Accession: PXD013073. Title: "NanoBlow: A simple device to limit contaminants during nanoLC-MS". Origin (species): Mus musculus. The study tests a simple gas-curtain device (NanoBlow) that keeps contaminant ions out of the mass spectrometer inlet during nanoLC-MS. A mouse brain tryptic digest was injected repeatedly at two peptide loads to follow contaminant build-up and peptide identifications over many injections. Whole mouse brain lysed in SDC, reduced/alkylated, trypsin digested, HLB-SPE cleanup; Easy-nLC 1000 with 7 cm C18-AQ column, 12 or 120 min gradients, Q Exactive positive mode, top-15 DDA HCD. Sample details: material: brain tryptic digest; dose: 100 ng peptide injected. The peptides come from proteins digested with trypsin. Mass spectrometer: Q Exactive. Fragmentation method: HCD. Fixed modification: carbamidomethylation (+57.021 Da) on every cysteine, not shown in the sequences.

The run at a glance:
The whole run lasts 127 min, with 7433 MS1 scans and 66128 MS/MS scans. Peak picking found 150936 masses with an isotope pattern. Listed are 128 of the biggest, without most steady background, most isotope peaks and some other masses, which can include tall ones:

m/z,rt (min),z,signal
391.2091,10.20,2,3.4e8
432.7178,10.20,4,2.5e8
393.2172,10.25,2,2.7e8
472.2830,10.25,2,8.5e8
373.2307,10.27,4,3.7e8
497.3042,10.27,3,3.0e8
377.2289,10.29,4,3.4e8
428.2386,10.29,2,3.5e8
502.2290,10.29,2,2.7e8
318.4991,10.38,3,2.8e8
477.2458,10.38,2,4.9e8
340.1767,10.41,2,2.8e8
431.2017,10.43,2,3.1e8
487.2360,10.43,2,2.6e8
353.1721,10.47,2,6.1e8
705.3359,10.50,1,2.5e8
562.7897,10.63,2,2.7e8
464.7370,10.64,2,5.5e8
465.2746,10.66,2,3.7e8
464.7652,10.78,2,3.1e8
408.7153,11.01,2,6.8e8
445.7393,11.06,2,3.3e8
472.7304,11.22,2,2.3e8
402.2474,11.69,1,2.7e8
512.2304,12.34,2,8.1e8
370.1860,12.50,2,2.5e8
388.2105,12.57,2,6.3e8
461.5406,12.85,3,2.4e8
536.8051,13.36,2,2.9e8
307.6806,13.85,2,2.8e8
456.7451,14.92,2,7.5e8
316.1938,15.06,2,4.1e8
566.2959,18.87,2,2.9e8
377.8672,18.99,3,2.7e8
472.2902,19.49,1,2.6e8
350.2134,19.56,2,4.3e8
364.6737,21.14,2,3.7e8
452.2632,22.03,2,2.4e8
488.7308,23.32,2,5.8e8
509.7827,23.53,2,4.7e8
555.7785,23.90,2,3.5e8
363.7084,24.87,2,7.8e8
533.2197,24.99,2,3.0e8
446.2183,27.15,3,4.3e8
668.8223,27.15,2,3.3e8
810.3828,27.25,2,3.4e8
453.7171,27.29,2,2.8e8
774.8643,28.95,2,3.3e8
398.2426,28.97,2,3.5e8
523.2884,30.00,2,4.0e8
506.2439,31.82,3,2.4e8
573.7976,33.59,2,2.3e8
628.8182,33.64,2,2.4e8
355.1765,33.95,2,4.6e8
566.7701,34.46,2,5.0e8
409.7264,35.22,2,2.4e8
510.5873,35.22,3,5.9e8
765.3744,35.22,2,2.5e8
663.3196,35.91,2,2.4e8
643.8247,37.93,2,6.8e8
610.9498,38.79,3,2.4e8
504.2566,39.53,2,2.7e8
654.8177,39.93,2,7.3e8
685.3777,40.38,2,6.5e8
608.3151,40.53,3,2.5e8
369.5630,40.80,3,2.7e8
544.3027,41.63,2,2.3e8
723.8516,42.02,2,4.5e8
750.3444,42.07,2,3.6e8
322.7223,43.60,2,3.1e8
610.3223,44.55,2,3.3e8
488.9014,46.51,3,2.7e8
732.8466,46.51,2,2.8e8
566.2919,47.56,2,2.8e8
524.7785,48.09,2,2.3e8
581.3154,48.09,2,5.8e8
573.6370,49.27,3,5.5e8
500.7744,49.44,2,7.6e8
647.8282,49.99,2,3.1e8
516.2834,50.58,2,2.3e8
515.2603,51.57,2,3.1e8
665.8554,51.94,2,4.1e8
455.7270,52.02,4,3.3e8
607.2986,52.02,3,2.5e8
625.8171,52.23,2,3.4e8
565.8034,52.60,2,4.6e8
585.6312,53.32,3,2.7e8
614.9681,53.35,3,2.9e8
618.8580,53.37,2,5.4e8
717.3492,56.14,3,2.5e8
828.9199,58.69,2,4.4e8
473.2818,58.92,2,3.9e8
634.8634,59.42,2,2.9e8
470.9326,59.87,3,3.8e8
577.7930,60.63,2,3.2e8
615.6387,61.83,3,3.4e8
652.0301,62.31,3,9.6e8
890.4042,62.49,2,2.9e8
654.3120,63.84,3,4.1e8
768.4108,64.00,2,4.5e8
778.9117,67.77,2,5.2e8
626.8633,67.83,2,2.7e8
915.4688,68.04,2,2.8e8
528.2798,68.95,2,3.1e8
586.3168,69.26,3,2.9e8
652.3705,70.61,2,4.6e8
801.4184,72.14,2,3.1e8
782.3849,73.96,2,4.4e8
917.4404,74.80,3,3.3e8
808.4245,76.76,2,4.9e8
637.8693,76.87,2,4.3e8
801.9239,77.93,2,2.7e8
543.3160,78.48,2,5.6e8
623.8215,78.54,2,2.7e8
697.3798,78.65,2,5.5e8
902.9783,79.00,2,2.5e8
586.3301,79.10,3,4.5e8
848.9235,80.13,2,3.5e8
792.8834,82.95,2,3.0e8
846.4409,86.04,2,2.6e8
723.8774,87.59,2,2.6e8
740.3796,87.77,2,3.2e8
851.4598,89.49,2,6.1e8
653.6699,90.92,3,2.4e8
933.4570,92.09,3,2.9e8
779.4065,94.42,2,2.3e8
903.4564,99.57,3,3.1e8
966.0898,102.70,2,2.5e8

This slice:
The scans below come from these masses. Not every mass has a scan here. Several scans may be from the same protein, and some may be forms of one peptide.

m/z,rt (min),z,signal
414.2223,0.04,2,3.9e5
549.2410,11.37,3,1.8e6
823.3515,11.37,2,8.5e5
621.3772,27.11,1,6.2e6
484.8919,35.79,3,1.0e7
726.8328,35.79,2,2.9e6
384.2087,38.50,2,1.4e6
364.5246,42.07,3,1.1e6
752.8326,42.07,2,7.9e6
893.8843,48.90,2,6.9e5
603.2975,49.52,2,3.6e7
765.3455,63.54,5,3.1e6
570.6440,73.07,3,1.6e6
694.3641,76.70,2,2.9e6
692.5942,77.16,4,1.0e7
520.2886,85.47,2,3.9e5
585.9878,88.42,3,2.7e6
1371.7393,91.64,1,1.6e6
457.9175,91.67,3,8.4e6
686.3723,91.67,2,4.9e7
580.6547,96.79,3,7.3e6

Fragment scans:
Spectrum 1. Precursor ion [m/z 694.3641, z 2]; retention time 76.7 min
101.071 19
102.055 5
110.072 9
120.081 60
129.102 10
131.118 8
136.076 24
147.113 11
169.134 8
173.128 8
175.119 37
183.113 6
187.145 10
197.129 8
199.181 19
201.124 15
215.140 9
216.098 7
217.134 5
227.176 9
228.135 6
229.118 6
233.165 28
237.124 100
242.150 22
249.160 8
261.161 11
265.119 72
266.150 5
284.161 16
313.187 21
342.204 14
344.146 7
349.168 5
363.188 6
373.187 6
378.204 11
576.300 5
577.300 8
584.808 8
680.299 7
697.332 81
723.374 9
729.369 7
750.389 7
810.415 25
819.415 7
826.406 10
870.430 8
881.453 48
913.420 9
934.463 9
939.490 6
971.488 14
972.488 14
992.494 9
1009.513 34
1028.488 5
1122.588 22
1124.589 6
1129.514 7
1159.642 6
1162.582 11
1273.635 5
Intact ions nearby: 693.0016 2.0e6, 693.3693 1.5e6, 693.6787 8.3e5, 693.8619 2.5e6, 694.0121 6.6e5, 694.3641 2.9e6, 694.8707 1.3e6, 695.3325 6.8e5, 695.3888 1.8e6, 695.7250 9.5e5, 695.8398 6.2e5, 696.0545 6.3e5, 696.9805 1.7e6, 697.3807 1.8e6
Proposed peptide: TYLQALPYFDR with an M+1 precursor (fairly confident)
Labelled peaks: 101.071: immonium Q, 120.081: immonium F, 136.076: immonium Y, 175.119: y1, 237.124: a2, 242.150: internal-LQ, 265.119: b2, 313.187: internal-LQA, 349.168: y5++, 378.204: b3, 577.300: b5, 680.299: y5-NH3, 697.332: y5, 810.415: y6, 881.453: y7, 992.494: y8-NH3, 1009.513: y8, 1122.588: y9

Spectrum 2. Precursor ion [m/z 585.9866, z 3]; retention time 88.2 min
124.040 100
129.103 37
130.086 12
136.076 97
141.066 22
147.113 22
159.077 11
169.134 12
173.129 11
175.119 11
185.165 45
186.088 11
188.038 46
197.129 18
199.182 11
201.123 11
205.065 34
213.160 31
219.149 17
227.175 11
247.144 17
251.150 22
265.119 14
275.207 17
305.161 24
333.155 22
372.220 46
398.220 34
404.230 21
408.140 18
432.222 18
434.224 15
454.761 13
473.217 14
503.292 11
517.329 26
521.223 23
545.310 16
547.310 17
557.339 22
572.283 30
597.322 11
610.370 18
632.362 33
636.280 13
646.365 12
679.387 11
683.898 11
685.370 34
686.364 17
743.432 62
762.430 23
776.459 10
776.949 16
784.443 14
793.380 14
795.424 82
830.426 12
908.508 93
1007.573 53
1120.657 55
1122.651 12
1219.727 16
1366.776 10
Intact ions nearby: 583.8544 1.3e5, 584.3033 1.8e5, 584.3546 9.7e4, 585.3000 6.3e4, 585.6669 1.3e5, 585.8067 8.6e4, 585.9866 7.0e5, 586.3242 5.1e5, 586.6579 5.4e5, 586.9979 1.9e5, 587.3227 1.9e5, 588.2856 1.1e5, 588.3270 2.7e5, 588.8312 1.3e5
Proposed peptide: GM[Oxidation]GGAFVLVLYDEIKK (confident)
From: ADP/ATP translocase 1 (Slc25a4, P48962) (or a close relative)
Labelled peaks: 129.103: y1-H2O, 130.086: y1-NH3, 136.076: immonium Y, 141.066: b2-CH4SO, 147.113: y1, 186.088: internal-GGA, 205.065: b2, 275.207: y2, 333.155: internal-GGAF, 398.220: y6++, 408.140: internal-YDE, 454.761: y7++, 473.217: b6-CH4SO, 517.329: y4, 521.223: internal-LYDE, 572.283: b7-CH4SO, 610.370: y10++, 632.362: y5, 636.280: b7, 683.898: y11++, 685.370: b8-CH4SO, 795.424: y6, 830.426: b9-H2O, 908.508: y7, 1007.573: y8, 1120.657: y9, 1219.727: y10, 1366.776: y11

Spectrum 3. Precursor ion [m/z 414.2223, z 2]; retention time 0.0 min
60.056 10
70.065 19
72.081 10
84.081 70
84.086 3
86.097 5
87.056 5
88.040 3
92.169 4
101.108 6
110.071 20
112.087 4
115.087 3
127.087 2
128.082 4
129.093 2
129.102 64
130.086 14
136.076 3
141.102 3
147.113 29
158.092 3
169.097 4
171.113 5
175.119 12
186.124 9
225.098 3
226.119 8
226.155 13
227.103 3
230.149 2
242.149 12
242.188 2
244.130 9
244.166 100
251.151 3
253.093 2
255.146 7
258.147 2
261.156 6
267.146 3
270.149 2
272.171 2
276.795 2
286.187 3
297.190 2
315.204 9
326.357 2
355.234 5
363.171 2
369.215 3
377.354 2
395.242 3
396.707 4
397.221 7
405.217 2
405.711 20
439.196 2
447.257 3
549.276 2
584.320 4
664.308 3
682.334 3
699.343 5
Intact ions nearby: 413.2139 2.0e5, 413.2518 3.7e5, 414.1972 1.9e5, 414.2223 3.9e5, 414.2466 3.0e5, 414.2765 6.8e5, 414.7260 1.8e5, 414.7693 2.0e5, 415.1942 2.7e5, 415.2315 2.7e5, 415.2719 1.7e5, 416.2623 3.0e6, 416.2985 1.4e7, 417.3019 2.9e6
Proposed peptide: KDHSVNK (confident)
From: Lymphocyte antigen 6H (Ly6h, Q9WUC3)
Labelled peaks: 72.081: immonium V, 84.081: immonium K-NH3, 87.056: immonium N, 88.040: immonium D, 101.108: a1, 110.071: immonium H, 129.102: y1-H2O, 130.086: y1-NH3, 147.113: y1, 226.119: b2-H2O, 227.103: b2-NH3, 244.130: b2, 261.156: y2, 405.217: p-H2O++, 405.711: p-NH3++, 439.196: internal-DHSV, 447.257: y4, 549.276: b5-H2O, 584.320: y5, 664.308: b6-NH3, 699.343: y6

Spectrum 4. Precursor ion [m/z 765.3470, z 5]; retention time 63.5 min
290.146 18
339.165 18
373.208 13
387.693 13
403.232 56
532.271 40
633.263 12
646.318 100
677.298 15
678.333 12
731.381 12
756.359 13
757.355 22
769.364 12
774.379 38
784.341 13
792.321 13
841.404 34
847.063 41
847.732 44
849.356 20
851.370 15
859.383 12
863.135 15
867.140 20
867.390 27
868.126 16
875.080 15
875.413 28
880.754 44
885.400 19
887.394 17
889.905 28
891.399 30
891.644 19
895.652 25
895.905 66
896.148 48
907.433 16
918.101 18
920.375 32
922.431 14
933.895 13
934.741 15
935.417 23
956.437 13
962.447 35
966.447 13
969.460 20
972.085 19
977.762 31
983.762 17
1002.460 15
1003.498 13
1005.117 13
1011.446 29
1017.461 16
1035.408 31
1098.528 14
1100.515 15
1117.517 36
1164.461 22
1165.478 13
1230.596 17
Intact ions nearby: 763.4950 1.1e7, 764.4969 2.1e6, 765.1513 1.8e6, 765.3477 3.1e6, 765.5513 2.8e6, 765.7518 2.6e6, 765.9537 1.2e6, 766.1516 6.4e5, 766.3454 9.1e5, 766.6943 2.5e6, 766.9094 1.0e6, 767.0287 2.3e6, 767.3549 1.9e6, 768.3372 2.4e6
Proposed peptide: ELNSNHDGADETSEKEQQEAIEHIDEVQNEIDR with an M+1 precursor (leaning); else ELNSNHDGADETSEKEQ[Deamidated]QEAIEHIDEVQNEIDR (doubtful); else ELNSNHDGADETSEKEQQ[Deamidated]EAIEHIDEVQNEIDR (doubtful)
From: Isoform 2 of Protein SET (Set, Q9EQU5-2)
Labelled peaks (best match): 290.146: y2, 339.165: b3-H2O, 387.693: y6++, 403.232: y3, 532.271: y4, 633.263: b12-H2O++, 646.318: y5, 677.298: b6-H2O, 756.359: y6-H2O, 757.355: y6-NH3, 774.379: y6, 792.321: b7-H2O, 847.063: y21+++, 849.356: b8-H2O, 880.754: y22+++, 920.375: b9-H2O, 933.895: b17-H2O++, 969.460: y16++, 983.762: b26+++, 1035.408: b10-H2O, 1117.517: y9, 1164.461: b11-H2O, 1230.596: y10

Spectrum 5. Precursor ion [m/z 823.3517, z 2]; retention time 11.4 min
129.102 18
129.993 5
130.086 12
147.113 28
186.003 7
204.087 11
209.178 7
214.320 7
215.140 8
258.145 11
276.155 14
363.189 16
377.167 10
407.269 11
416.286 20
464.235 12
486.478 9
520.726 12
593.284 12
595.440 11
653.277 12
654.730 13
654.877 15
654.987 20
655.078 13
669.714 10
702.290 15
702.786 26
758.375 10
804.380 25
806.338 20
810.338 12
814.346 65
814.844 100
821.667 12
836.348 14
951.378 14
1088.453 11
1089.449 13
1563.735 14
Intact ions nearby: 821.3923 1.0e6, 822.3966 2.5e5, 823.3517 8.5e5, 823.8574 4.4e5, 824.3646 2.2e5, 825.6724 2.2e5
Proposed peptide: ELNSNHDGADETSEK (confident)
From: Isoform 2 of Protein SET (Set, Q9EQU5-2)
Labelled peaks: 129.102: y1-H2O, 130.086: y1-NH3, 147.113: y1, 215.140: a2, 258.145: y2-H2O, 276.155: y2, 363.189: y3, 464.235: y4, 593.284: y5, 702.290: y13++, 810.338: b7, 814.346: p-H2O++, 814.844: p-NH3++, 951.378: y9, 1088.453: y10, 1089.449: y10 13C

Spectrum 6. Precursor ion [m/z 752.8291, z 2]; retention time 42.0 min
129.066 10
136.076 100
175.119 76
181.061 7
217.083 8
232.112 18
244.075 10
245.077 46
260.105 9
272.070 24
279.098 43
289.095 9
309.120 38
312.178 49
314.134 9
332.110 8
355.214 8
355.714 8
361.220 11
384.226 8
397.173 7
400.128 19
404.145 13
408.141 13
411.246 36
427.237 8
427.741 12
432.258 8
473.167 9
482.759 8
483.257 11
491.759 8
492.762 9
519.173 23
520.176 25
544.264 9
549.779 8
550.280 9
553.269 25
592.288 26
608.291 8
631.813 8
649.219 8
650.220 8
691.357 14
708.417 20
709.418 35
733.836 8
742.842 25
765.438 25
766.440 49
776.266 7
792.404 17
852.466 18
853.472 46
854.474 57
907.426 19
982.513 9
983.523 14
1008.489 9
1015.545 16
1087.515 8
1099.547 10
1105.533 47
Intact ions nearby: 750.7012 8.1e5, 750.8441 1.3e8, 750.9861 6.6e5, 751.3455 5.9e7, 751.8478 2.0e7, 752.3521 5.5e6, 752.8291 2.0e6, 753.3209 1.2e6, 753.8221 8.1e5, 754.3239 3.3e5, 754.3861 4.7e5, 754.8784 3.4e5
Proposed peptide: [Gln->pyro-Glu]-QCQPTDTVCASVR (confident)
From: Lymphocyte antigen 6H (Ly6h, Q9WUC3)
Labelled peaks: 175.119: y1, 244.075: a2, 272.070: b2, 314.134: internal-PTD, 361.220: y3, 400.128: b3, 432.258: y4, 544.264: y10-H2O++, 553.269: y10++, 592.288: y5, 608.291: y11-H2O++, 691.357: y6, 792.404: y7, 907.426: y8, 1087.515: y10-H2O, 1105.533: y10

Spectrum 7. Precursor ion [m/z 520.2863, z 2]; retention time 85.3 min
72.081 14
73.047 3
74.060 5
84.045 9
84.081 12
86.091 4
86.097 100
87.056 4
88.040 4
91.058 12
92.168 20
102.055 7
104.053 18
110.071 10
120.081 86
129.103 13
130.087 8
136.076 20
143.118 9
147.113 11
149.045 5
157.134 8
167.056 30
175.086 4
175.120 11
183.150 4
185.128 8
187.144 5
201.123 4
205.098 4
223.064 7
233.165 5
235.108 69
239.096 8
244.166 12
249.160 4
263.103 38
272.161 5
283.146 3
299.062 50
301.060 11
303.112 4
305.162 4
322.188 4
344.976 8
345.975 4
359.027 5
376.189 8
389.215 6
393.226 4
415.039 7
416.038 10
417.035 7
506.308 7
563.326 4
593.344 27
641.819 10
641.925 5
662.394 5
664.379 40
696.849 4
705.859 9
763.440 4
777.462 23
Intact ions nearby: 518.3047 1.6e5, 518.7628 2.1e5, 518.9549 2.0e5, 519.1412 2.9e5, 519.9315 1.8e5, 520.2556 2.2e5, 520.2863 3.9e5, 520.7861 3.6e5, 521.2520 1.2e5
Proposed peptide: DFLASLAFR (confident)
From: Tyrosine 3-monooxygenase (Th, P24529)
Labelled peaks: 86.097: immonium L/I, 88.040: a1, 120.081: immonium F, 157.134: internal-LA-CO, 175.120: y1, 185.128: internal-LA, 201.123: internal-SL, 235.108: a2, 263.103: b2, 272.161: internal-LAS, 305.162: y2-NH3, 322.188: y2, 376.189: b3, 393.226: y3, 506.308: y4, 593.344: y5, 664.379: y6, 777.462: y7

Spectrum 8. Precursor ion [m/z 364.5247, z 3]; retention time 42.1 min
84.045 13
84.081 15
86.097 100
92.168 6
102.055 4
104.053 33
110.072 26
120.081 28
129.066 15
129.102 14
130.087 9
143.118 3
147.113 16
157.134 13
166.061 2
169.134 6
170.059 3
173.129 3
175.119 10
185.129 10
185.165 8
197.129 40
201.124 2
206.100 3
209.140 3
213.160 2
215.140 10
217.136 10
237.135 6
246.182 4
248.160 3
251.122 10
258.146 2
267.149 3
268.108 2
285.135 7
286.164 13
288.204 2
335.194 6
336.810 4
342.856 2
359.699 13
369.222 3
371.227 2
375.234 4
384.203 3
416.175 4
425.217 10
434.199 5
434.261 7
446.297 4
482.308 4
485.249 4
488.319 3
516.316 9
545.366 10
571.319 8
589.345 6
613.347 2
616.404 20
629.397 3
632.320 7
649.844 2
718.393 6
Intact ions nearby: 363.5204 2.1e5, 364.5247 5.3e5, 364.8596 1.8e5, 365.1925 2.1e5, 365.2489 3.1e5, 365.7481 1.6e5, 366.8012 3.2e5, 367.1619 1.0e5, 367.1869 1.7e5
Proposed peptide: EIMFHVSTK (confident)
From: Rap1 GTPase-activating protein 1 (Rap1gap, A2ALS5) (or a close relative)
Labelled peaks: 84.045: immonium E-H2O, 84.081: immonium K-NH3, 86.097: immonium L/I, 102.055: a1, 104.053: immonium M, 110.072: immonium H, 120.081: immonium F, 129.102: y1-H2O, 130.087: y1-NH3, 147.113: y1, 209.140: internal-HV-CO, 215.140: a2, 237.135: internal-HV, 248.160: y2, 285.135: internal-FH, 286.164: y5++, 335.194: y3, 359.699: y6++, 384.203: internal-FHV, 416.175: internal-MFH, 425.217: y7++, 434.261: y4, 571.319: y5, 718.393: y6

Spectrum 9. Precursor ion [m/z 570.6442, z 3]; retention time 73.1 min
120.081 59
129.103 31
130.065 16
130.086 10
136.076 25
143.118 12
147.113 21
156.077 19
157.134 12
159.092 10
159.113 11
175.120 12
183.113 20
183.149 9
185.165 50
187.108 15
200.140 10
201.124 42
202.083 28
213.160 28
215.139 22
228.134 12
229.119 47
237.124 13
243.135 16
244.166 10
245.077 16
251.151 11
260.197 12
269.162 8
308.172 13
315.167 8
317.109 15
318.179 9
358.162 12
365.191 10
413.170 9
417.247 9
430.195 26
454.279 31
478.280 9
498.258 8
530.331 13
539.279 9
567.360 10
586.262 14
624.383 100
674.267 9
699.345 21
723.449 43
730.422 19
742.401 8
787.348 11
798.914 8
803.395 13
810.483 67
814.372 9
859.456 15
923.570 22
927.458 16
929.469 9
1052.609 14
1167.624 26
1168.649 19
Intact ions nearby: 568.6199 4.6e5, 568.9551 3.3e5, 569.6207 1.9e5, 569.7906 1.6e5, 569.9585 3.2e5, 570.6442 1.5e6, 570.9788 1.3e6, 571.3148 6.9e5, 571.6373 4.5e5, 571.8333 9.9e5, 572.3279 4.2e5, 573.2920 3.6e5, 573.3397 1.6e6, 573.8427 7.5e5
Proposed peptide: IDSNLDELSVGLGHLK (confident)
From: Synaptosomal-associated protein 29 (Snap29, Q9ERB0)
Labelled peaks: 129.103: y1-H2O, 130.086: y1-NH3, 147.113: y1, 159.113: internal-SV-CO, 187.108: internal-SV, 200.140: internal-NL-CO, 201.124: a2, 202.083: internal-SN, 215.139: internal-EL-CO, 228.134: internal-NL, 229.119: b2, 243.135: internal-EL, 245.077: internal-DE, 251.151: internal-HL, 260.197: y2, 308.172: internal-LGH, 315.167: internal-SNL, 317.109: internal-DSN, 358.162: internal-LDE, 365.191: internal-GLGH, 413.170: b4-NH3, 430.195: b4, 454.279: y4, 567.360: y5, 624.383: y6, 723.449: y7, 787.348: b7, 798.914: y15++, 810.483: y8, 923.570: y9, 1052.609: y10, 1167.624: y11

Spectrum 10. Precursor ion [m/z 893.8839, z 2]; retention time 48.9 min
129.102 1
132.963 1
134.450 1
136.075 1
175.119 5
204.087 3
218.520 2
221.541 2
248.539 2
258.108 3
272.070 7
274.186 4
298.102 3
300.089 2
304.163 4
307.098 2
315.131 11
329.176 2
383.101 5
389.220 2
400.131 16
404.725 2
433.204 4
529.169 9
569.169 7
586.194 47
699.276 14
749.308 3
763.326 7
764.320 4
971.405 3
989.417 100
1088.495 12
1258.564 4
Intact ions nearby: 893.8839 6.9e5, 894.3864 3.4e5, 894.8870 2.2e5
Proposed peptide: CQ[Ammonia-loss]QEGLVPEGSADEER (tentative); else CQQ[Ammonia-loss]EGLVPEGSADEER (doubtful)
From: F-box only protein 2 (Fbxo2, Q80UW2), if the peptide is right
Labelled peaks (best match): 175.119: y1, 258.108: internal-QE, 272.070: b2, 304.163: y2, 315.131: internal-QEG, 383.101: b3-NH3, 400.131: b3, 433.204: y3, 529.169: b4, 569.169: b5-NH3, 586.194: b5, 699.276: b6, 763.326: y7, 971.405: y9-H2O, 989.417: y9, 1088.495: y10

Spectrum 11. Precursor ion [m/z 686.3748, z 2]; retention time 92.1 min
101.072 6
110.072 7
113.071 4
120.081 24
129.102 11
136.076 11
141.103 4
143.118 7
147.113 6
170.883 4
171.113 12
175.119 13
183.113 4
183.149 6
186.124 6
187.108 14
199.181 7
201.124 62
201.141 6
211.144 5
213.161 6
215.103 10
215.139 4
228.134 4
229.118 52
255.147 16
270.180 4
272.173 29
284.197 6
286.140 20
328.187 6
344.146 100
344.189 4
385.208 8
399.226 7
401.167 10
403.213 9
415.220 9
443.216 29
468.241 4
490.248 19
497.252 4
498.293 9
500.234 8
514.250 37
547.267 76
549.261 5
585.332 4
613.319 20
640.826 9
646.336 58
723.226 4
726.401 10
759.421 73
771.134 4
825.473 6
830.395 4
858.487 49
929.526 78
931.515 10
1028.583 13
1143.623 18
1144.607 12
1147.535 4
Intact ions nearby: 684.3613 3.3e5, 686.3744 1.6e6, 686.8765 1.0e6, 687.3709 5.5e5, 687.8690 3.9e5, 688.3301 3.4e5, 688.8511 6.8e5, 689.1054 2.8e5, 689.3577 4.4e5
Proposed peptide: DLDVAVLVGSMPR (confident)
From: Malate dehydrogenase, cytoplasmic (Mdh1, P14152)
Labelled peaks: 143.118: internal-VA-CO, 171.113: internal-VA, 175.119: y1, 187.108: internal-DV-CO, 201.124: a2, 213.161: internal-VL, 215.103: internal-DV, 229.118: b2, 255.147: y2-NH3, 270.180: internal-VAV, 272.173: y2, 284.197: internal-AVL, 286.140: internal-DVA, 328.187: internal-LDV, 344.146: b3, 385.208: internal-DVAV, 399.226: internal-LDVA, 403.213: y3, 415.220: a4, 443.216: b4, 490.248: y4, 514.250: b5, 547.267: y5, 613.319: b6, 646.336: y6, 726.401: b7, 759.421: y7, 825.473: b8, 858.487: y8, 929.526: y9, 1028.583: y10, 1143.623: y11

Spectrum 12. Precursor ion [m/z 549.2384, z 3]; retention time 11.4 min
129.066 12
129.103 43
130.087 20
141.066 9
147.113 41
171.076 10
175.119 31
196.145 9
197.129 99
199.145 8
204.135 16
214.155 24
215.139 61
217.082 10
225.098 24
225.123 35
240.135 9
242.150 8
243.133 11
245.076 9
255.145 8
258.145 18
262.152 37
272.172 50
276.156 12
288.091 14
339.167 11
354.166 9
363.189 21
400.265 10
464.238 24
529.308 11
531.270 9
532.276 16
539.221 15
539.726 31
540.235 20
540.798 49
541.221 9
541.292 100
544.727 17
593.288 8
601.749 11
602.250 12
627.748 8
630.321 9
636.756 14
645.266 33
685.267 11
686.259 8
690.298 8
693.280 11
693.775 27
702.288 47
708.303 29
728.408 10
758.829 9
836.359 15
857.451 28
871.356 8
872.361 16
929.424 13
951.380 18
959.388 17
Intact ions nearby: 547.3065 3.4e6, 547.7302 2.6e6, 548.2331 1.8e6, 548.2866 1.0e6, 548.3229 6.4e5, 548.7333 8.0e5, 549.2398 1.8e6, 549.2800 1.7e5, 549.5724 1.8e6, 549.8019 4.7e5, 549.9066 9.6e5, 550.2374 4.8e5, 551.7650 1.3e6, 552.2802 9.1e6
The same neutral mass as scan 5, in a different charge state and at about the same time. The peaks in common include that scan's y1, y2, y3, y4, y5, y9 and y13++.
Proposed peptide: ELNSNHDGADETSEK (confident)
From: Isoform 2 of Protein SET (Set, Q9EQU5-2)
Labelled peaks: 129.103: y1-H2O, 130.087: y1-NH3, 147.113: y1, 215.139: a2, 225.123: b2-H2O, 243.133: b2, 258.145: y2-H2O, 276.156: y2, 339.167: b3-H2O, 363.189: y3, 464.238: y4, 540.235: b5-H2O, 541.221: b5-NH3, 544.727: y10++, 593.288: y5, 601.749: y11++, 602.250: y11++ 13C, 636.756: y12-NH3++, 645.266: y12++, 690.298: y6-H2O, 693.280: y13-H2O++, 693.775: y13-NH3++, 702.288: y13++, 708.303: y6, 758.829: y14++, 836.359: y8, 951.380: y9
Probably mixed in: QIEAQEKPR (2+), giving 175.119: y1, 242.150: b2, 272.172: y2, 400.265: y3, 529.308: y4, 728.408: y6, 857.451: y7

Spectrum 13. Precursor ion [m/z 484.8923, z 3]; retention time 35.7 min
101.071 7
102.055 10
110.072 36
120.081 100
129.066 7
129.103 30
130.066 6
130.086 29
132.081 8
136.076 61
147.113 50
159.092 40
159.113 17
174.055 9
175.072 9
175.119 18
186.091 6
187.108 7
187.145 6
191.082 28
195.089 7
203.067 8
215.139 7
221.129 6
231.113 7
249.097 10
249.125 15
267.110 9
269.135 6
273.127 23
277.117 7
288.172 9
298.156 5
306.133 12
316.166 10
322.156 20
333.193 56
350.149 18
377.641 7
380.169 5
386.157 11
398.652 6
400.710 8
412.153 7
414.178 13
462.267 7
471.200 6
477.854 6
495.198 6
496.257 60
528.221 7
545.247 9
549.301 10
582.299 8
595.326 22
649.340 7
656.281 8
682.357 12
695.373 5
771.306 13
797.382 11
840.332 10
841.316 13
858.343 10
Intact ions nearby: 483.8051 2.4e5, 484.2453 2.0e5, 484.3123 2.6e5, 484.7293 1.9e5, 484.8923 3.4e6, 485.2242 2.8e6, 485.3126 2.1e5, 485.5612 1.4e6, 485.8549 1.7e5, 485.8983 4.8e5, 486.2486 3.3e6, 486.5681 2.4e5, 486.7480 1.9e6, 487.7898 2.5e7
Proposed peptide: FEHGGQDSVYWK (confident)
From: F-box only protein 2 (Fbxo2, Q80UW2)
Labelled peaks: 101.071: immonium Q, 102.055: immonium E, 110.072: immonium H, 120.081: immonium F, 129.103: y1-H2O, 130.086: y1-NH3, 136.076: immonium Y, 147.113: y1, 159.092: immonium W, 159.113: internal-SV-CO, 175.072: internal-DS-CO, 187.108: internal-SV, 195.089: internal-HG, 203.067: internal-DS, 249.097: internal-EH-H2O, 249.125: a2, 267.110: internal-EH, 277.117: b2, 316.166: y2-NH3, 322.156: internal-YW-CO, 333.193: y2, 350.149: internal-YW, 377.641: b7-NH3++, 380.169: internal-HGGQ, 386.157: b7++, 414.178: b3, 471.200: b4, 496.257: y3, 528.221: b5, 595.326: y4, 656.281: b6, 682.357: y5, 771.306: b7, 797.382: y6, 840.332: b8-H2O, 841.316: b8-NH3, 858.343: b8

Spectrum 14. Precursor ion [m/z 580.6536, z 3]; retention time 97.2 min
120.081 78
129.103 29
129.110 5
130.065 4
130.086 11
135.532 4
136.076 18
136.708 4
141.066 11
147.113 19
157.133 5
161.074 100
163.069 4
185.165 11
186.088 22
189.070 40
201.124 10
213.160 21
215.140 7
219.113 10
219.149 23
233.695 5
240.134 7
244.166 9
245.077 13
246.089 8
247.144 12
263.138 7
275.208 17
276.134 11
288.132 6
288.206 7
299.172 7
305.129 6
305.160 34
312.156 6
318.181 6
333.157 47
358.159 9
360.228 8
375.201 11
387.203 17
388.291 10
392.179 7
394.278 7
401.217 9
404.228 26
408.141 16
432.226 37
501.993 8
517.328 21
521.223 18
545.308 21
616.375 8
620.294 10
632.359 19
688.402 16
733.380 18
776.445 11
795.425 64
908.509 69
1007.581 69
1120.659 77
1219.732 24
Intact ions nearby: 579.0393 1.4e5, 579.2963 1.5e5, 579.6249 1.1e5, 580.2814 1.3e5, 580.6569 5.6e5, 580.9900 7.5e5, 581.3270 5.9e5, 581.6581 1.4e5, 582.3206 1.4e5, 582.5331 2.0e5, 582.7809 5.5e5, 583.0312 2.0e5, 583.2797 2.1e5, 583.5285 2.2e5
Against scan 2, the neutral mass is about 16.00 Da lighter. The peaks in common include scan 2's y2, y4, y5, y6, y7, y8, y9 and y10. Shifted by that mass: scan 2's b2 to 189.070, b7 to 620.294.
Proposed peptide: GMGGAFVLVLYDEIKK (confident)
From: ADP/ATP translocase 1 (Slc25a4, P48962) (or a close relative)
Labelled peaks: 120.081: immonium F, 129.103: y1-H2O, 130.086: y1-NH3, 136.076: immonium Y, 147.113: y1, 161.074: a2, 185.165: internal-VL-CO, 186.088: internal-GGA, 189.070: b2, 213.160: internal-VL, 219.113: internal-AF, 219.149: internal-FV-CO, 245.077: internal-DE, 246.089: b3, 247.144: internal-FV, 275.208: y2, 276.134: internal-GAF, 318.181: internal-AFV, 333.157: internal-GGAF, 358.159: internal-DEI, 360.228: internal-FVL, 375.201: internal-GAFV, 388.291: y3, 392.179: internal-LYD, 408.141: internal-YDE, 517.328: y4, 521.223: b6, 620.294: b7, 632.359: y5, 733.380: b8, 776.445: y14++, 795.425: y6, 908.509: y7, 1007.581: y8, 1120.659: y9, 1219.732: y10

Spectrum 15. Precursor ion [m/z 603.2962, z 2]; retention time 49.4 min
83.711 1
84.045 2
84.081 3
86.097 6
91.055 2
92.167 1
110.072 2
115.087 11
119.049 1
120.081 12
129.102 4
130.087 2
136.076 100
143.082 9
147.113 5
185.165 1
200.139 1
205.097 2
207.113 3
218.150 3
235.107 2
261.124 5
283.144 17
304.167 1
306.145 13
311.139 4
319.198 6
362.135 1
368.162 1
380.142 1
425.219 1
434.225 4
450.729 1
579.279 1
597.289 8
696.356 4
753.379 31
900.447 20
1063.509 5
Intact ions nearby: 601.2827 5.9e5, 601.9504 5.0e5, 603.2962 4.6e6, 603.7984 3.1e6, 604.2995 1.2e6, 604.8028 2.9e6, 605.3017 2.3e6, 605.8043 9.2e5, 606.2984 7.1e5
Proposed peptide: AAYFGVYDTAK (confident)
From: ADP/ATP translocase 1 (Slc25a4, P48962)
Labelled peaks: 84.081: immonium K-NH3, 115.087: a2, 120.081: immonium F, 129.102: y1-H2O, 130.087: y1-NH3, 136.076: immonium Y, 143.082: b2, 147.113: y1, 200.139: y2-H2O, 205.097: internal-FG, 207.113: internal-AY-CO, 218.150: y2, 235.107: internal-AY, 283.144: internal-YF-CO, 304.167: internal-FGV, 306.145: b3, 311.139: internal-YF, 319.198: y3, 368.162: internal-YFG, 434.225: y4, 450.729: y8++, 579.279: y5-H2O, 597.289: y5, 696.356: y6, 753.379: y7, 900.447: y8, 1063.509: y9

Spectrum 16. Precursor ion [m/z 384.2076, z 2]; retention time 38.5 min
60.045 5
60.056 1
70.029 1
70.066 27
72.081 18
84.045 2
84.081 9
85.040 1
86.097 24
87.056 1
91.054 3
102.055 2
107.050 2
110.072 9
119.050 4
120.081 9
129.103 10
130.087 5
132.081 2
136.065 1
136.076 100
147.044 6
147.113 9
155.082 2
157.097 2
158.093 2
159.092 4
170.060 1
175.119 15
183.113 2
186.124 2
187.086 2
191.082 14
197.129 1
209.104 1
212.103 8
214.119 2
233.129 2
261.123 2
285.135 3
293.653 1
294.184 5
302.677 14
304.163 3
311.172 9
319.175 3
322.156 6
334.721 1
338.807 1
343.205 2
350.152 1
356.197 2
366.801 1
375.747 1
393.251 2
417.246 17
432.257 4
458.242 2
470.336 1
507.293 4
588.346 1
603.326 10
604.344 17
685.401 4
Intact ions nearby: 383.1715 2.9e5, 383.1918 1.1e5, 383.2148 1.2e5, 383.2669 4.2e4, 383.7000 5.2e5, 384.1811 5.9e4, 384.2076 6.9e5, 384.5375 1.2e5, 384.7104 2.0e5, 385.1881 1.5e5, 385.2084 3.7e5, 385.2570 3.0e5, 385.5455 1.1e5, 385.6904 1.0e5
Proposed peptide: M[Oxidation]LGGVFK (fairly confident)
From: YTH domain-containing protein 1 (Ythdc1, E9Q5K9)
Labelled peaks: 72.081: immonium V, 84.081: immonium K-NH3, 86.097: immonium L/I, 120.081: immonium F, 129.103: y1-H2O, 130.087: y1-NH3, 147.113: y1, 197.129: b2-CH4SO, 233.129: a2, 261.123: b2, 294.184: y2, 311.172: b4-CH4SO, 393.251: y3, 507.293: y5

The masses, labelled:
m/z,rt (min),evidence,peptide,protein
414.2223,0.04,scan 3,KDHSVNK,Ly6h
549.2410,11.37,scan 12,ELNSNHDGADETSEK,Set
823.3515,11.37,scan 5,ELNSNHDGADETSEK,Set
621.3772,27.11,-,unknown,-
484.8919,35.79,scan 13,FEHGGQDSVYWK,Fbxo2
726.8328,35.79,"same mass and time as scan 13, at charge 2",FEHGGQDSVYWK,Fbxo2
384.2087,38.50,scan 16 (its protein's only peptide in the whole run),M[Oxidation]LGGVFK,Ythdc1 (rests on one peptide)
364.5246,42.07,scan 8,EIMFHVSTK,Rap1gap (or a close relative)
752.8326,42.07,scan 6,[Gln->pyro-Glu]-QCQPTDTVCASVR,Ly6h
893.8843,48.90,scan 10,CQ[Ammonia-loss]QEGLVPEGSADEER (uncertain),"Fbxo2, if the peptide is right"
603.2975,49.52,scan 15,AAYFGVYDTAK,Slc25a4
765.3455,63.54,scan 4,ELNSNHDGADETSEKEQQEAIEHIDEVQNEIDR with an M+1 precursor (modification uncertain),Set
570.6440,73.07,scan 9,IDSNLDELSVGLGHLK,Snap29
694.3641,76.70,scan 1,TYLQALPYFDR with an M+1 precursor,-
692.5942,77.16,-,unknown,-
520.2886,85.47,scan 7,DFLASLAFR,Th
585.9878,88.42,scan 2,GM[Oxidation]GGAFVLVLYDEIKK,Slc25a4 (or a close relative)
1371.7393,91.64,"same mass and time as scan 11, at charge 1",DLDVAVLVGSMPR,Mdh1
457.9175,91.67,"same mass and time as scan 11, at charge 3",DLDVAVLVGSMPR,Mdh1
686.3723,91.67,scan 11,DLDVAVLVGSMPR,Mdh1
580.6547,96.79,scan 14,GMGGAFVLVLYDEIKK,Slc25a4 (or a close relative)

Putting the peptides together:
- Scans 2, 14 and 15: 2 peptides of ADP/ATP translocase 1 (Slc25a4, P48962). These scans cover residues 189-199 and 281-296 of its 298 residues. 1 of the peptides could also come from a close relative.
- Scans 3 and 6: 2 peptides of Lymphocyte antigen 6H (Ly6h, Q9WUC3). These scans cover residues 43-55 and 64-70 of its 139 residues.
- Scans 4, 5 and 12: 2 peptides of Isoform 2 of Protein SET (Set, Q9EQU5-2). These scans cover residues 12-44 of its 277 residues.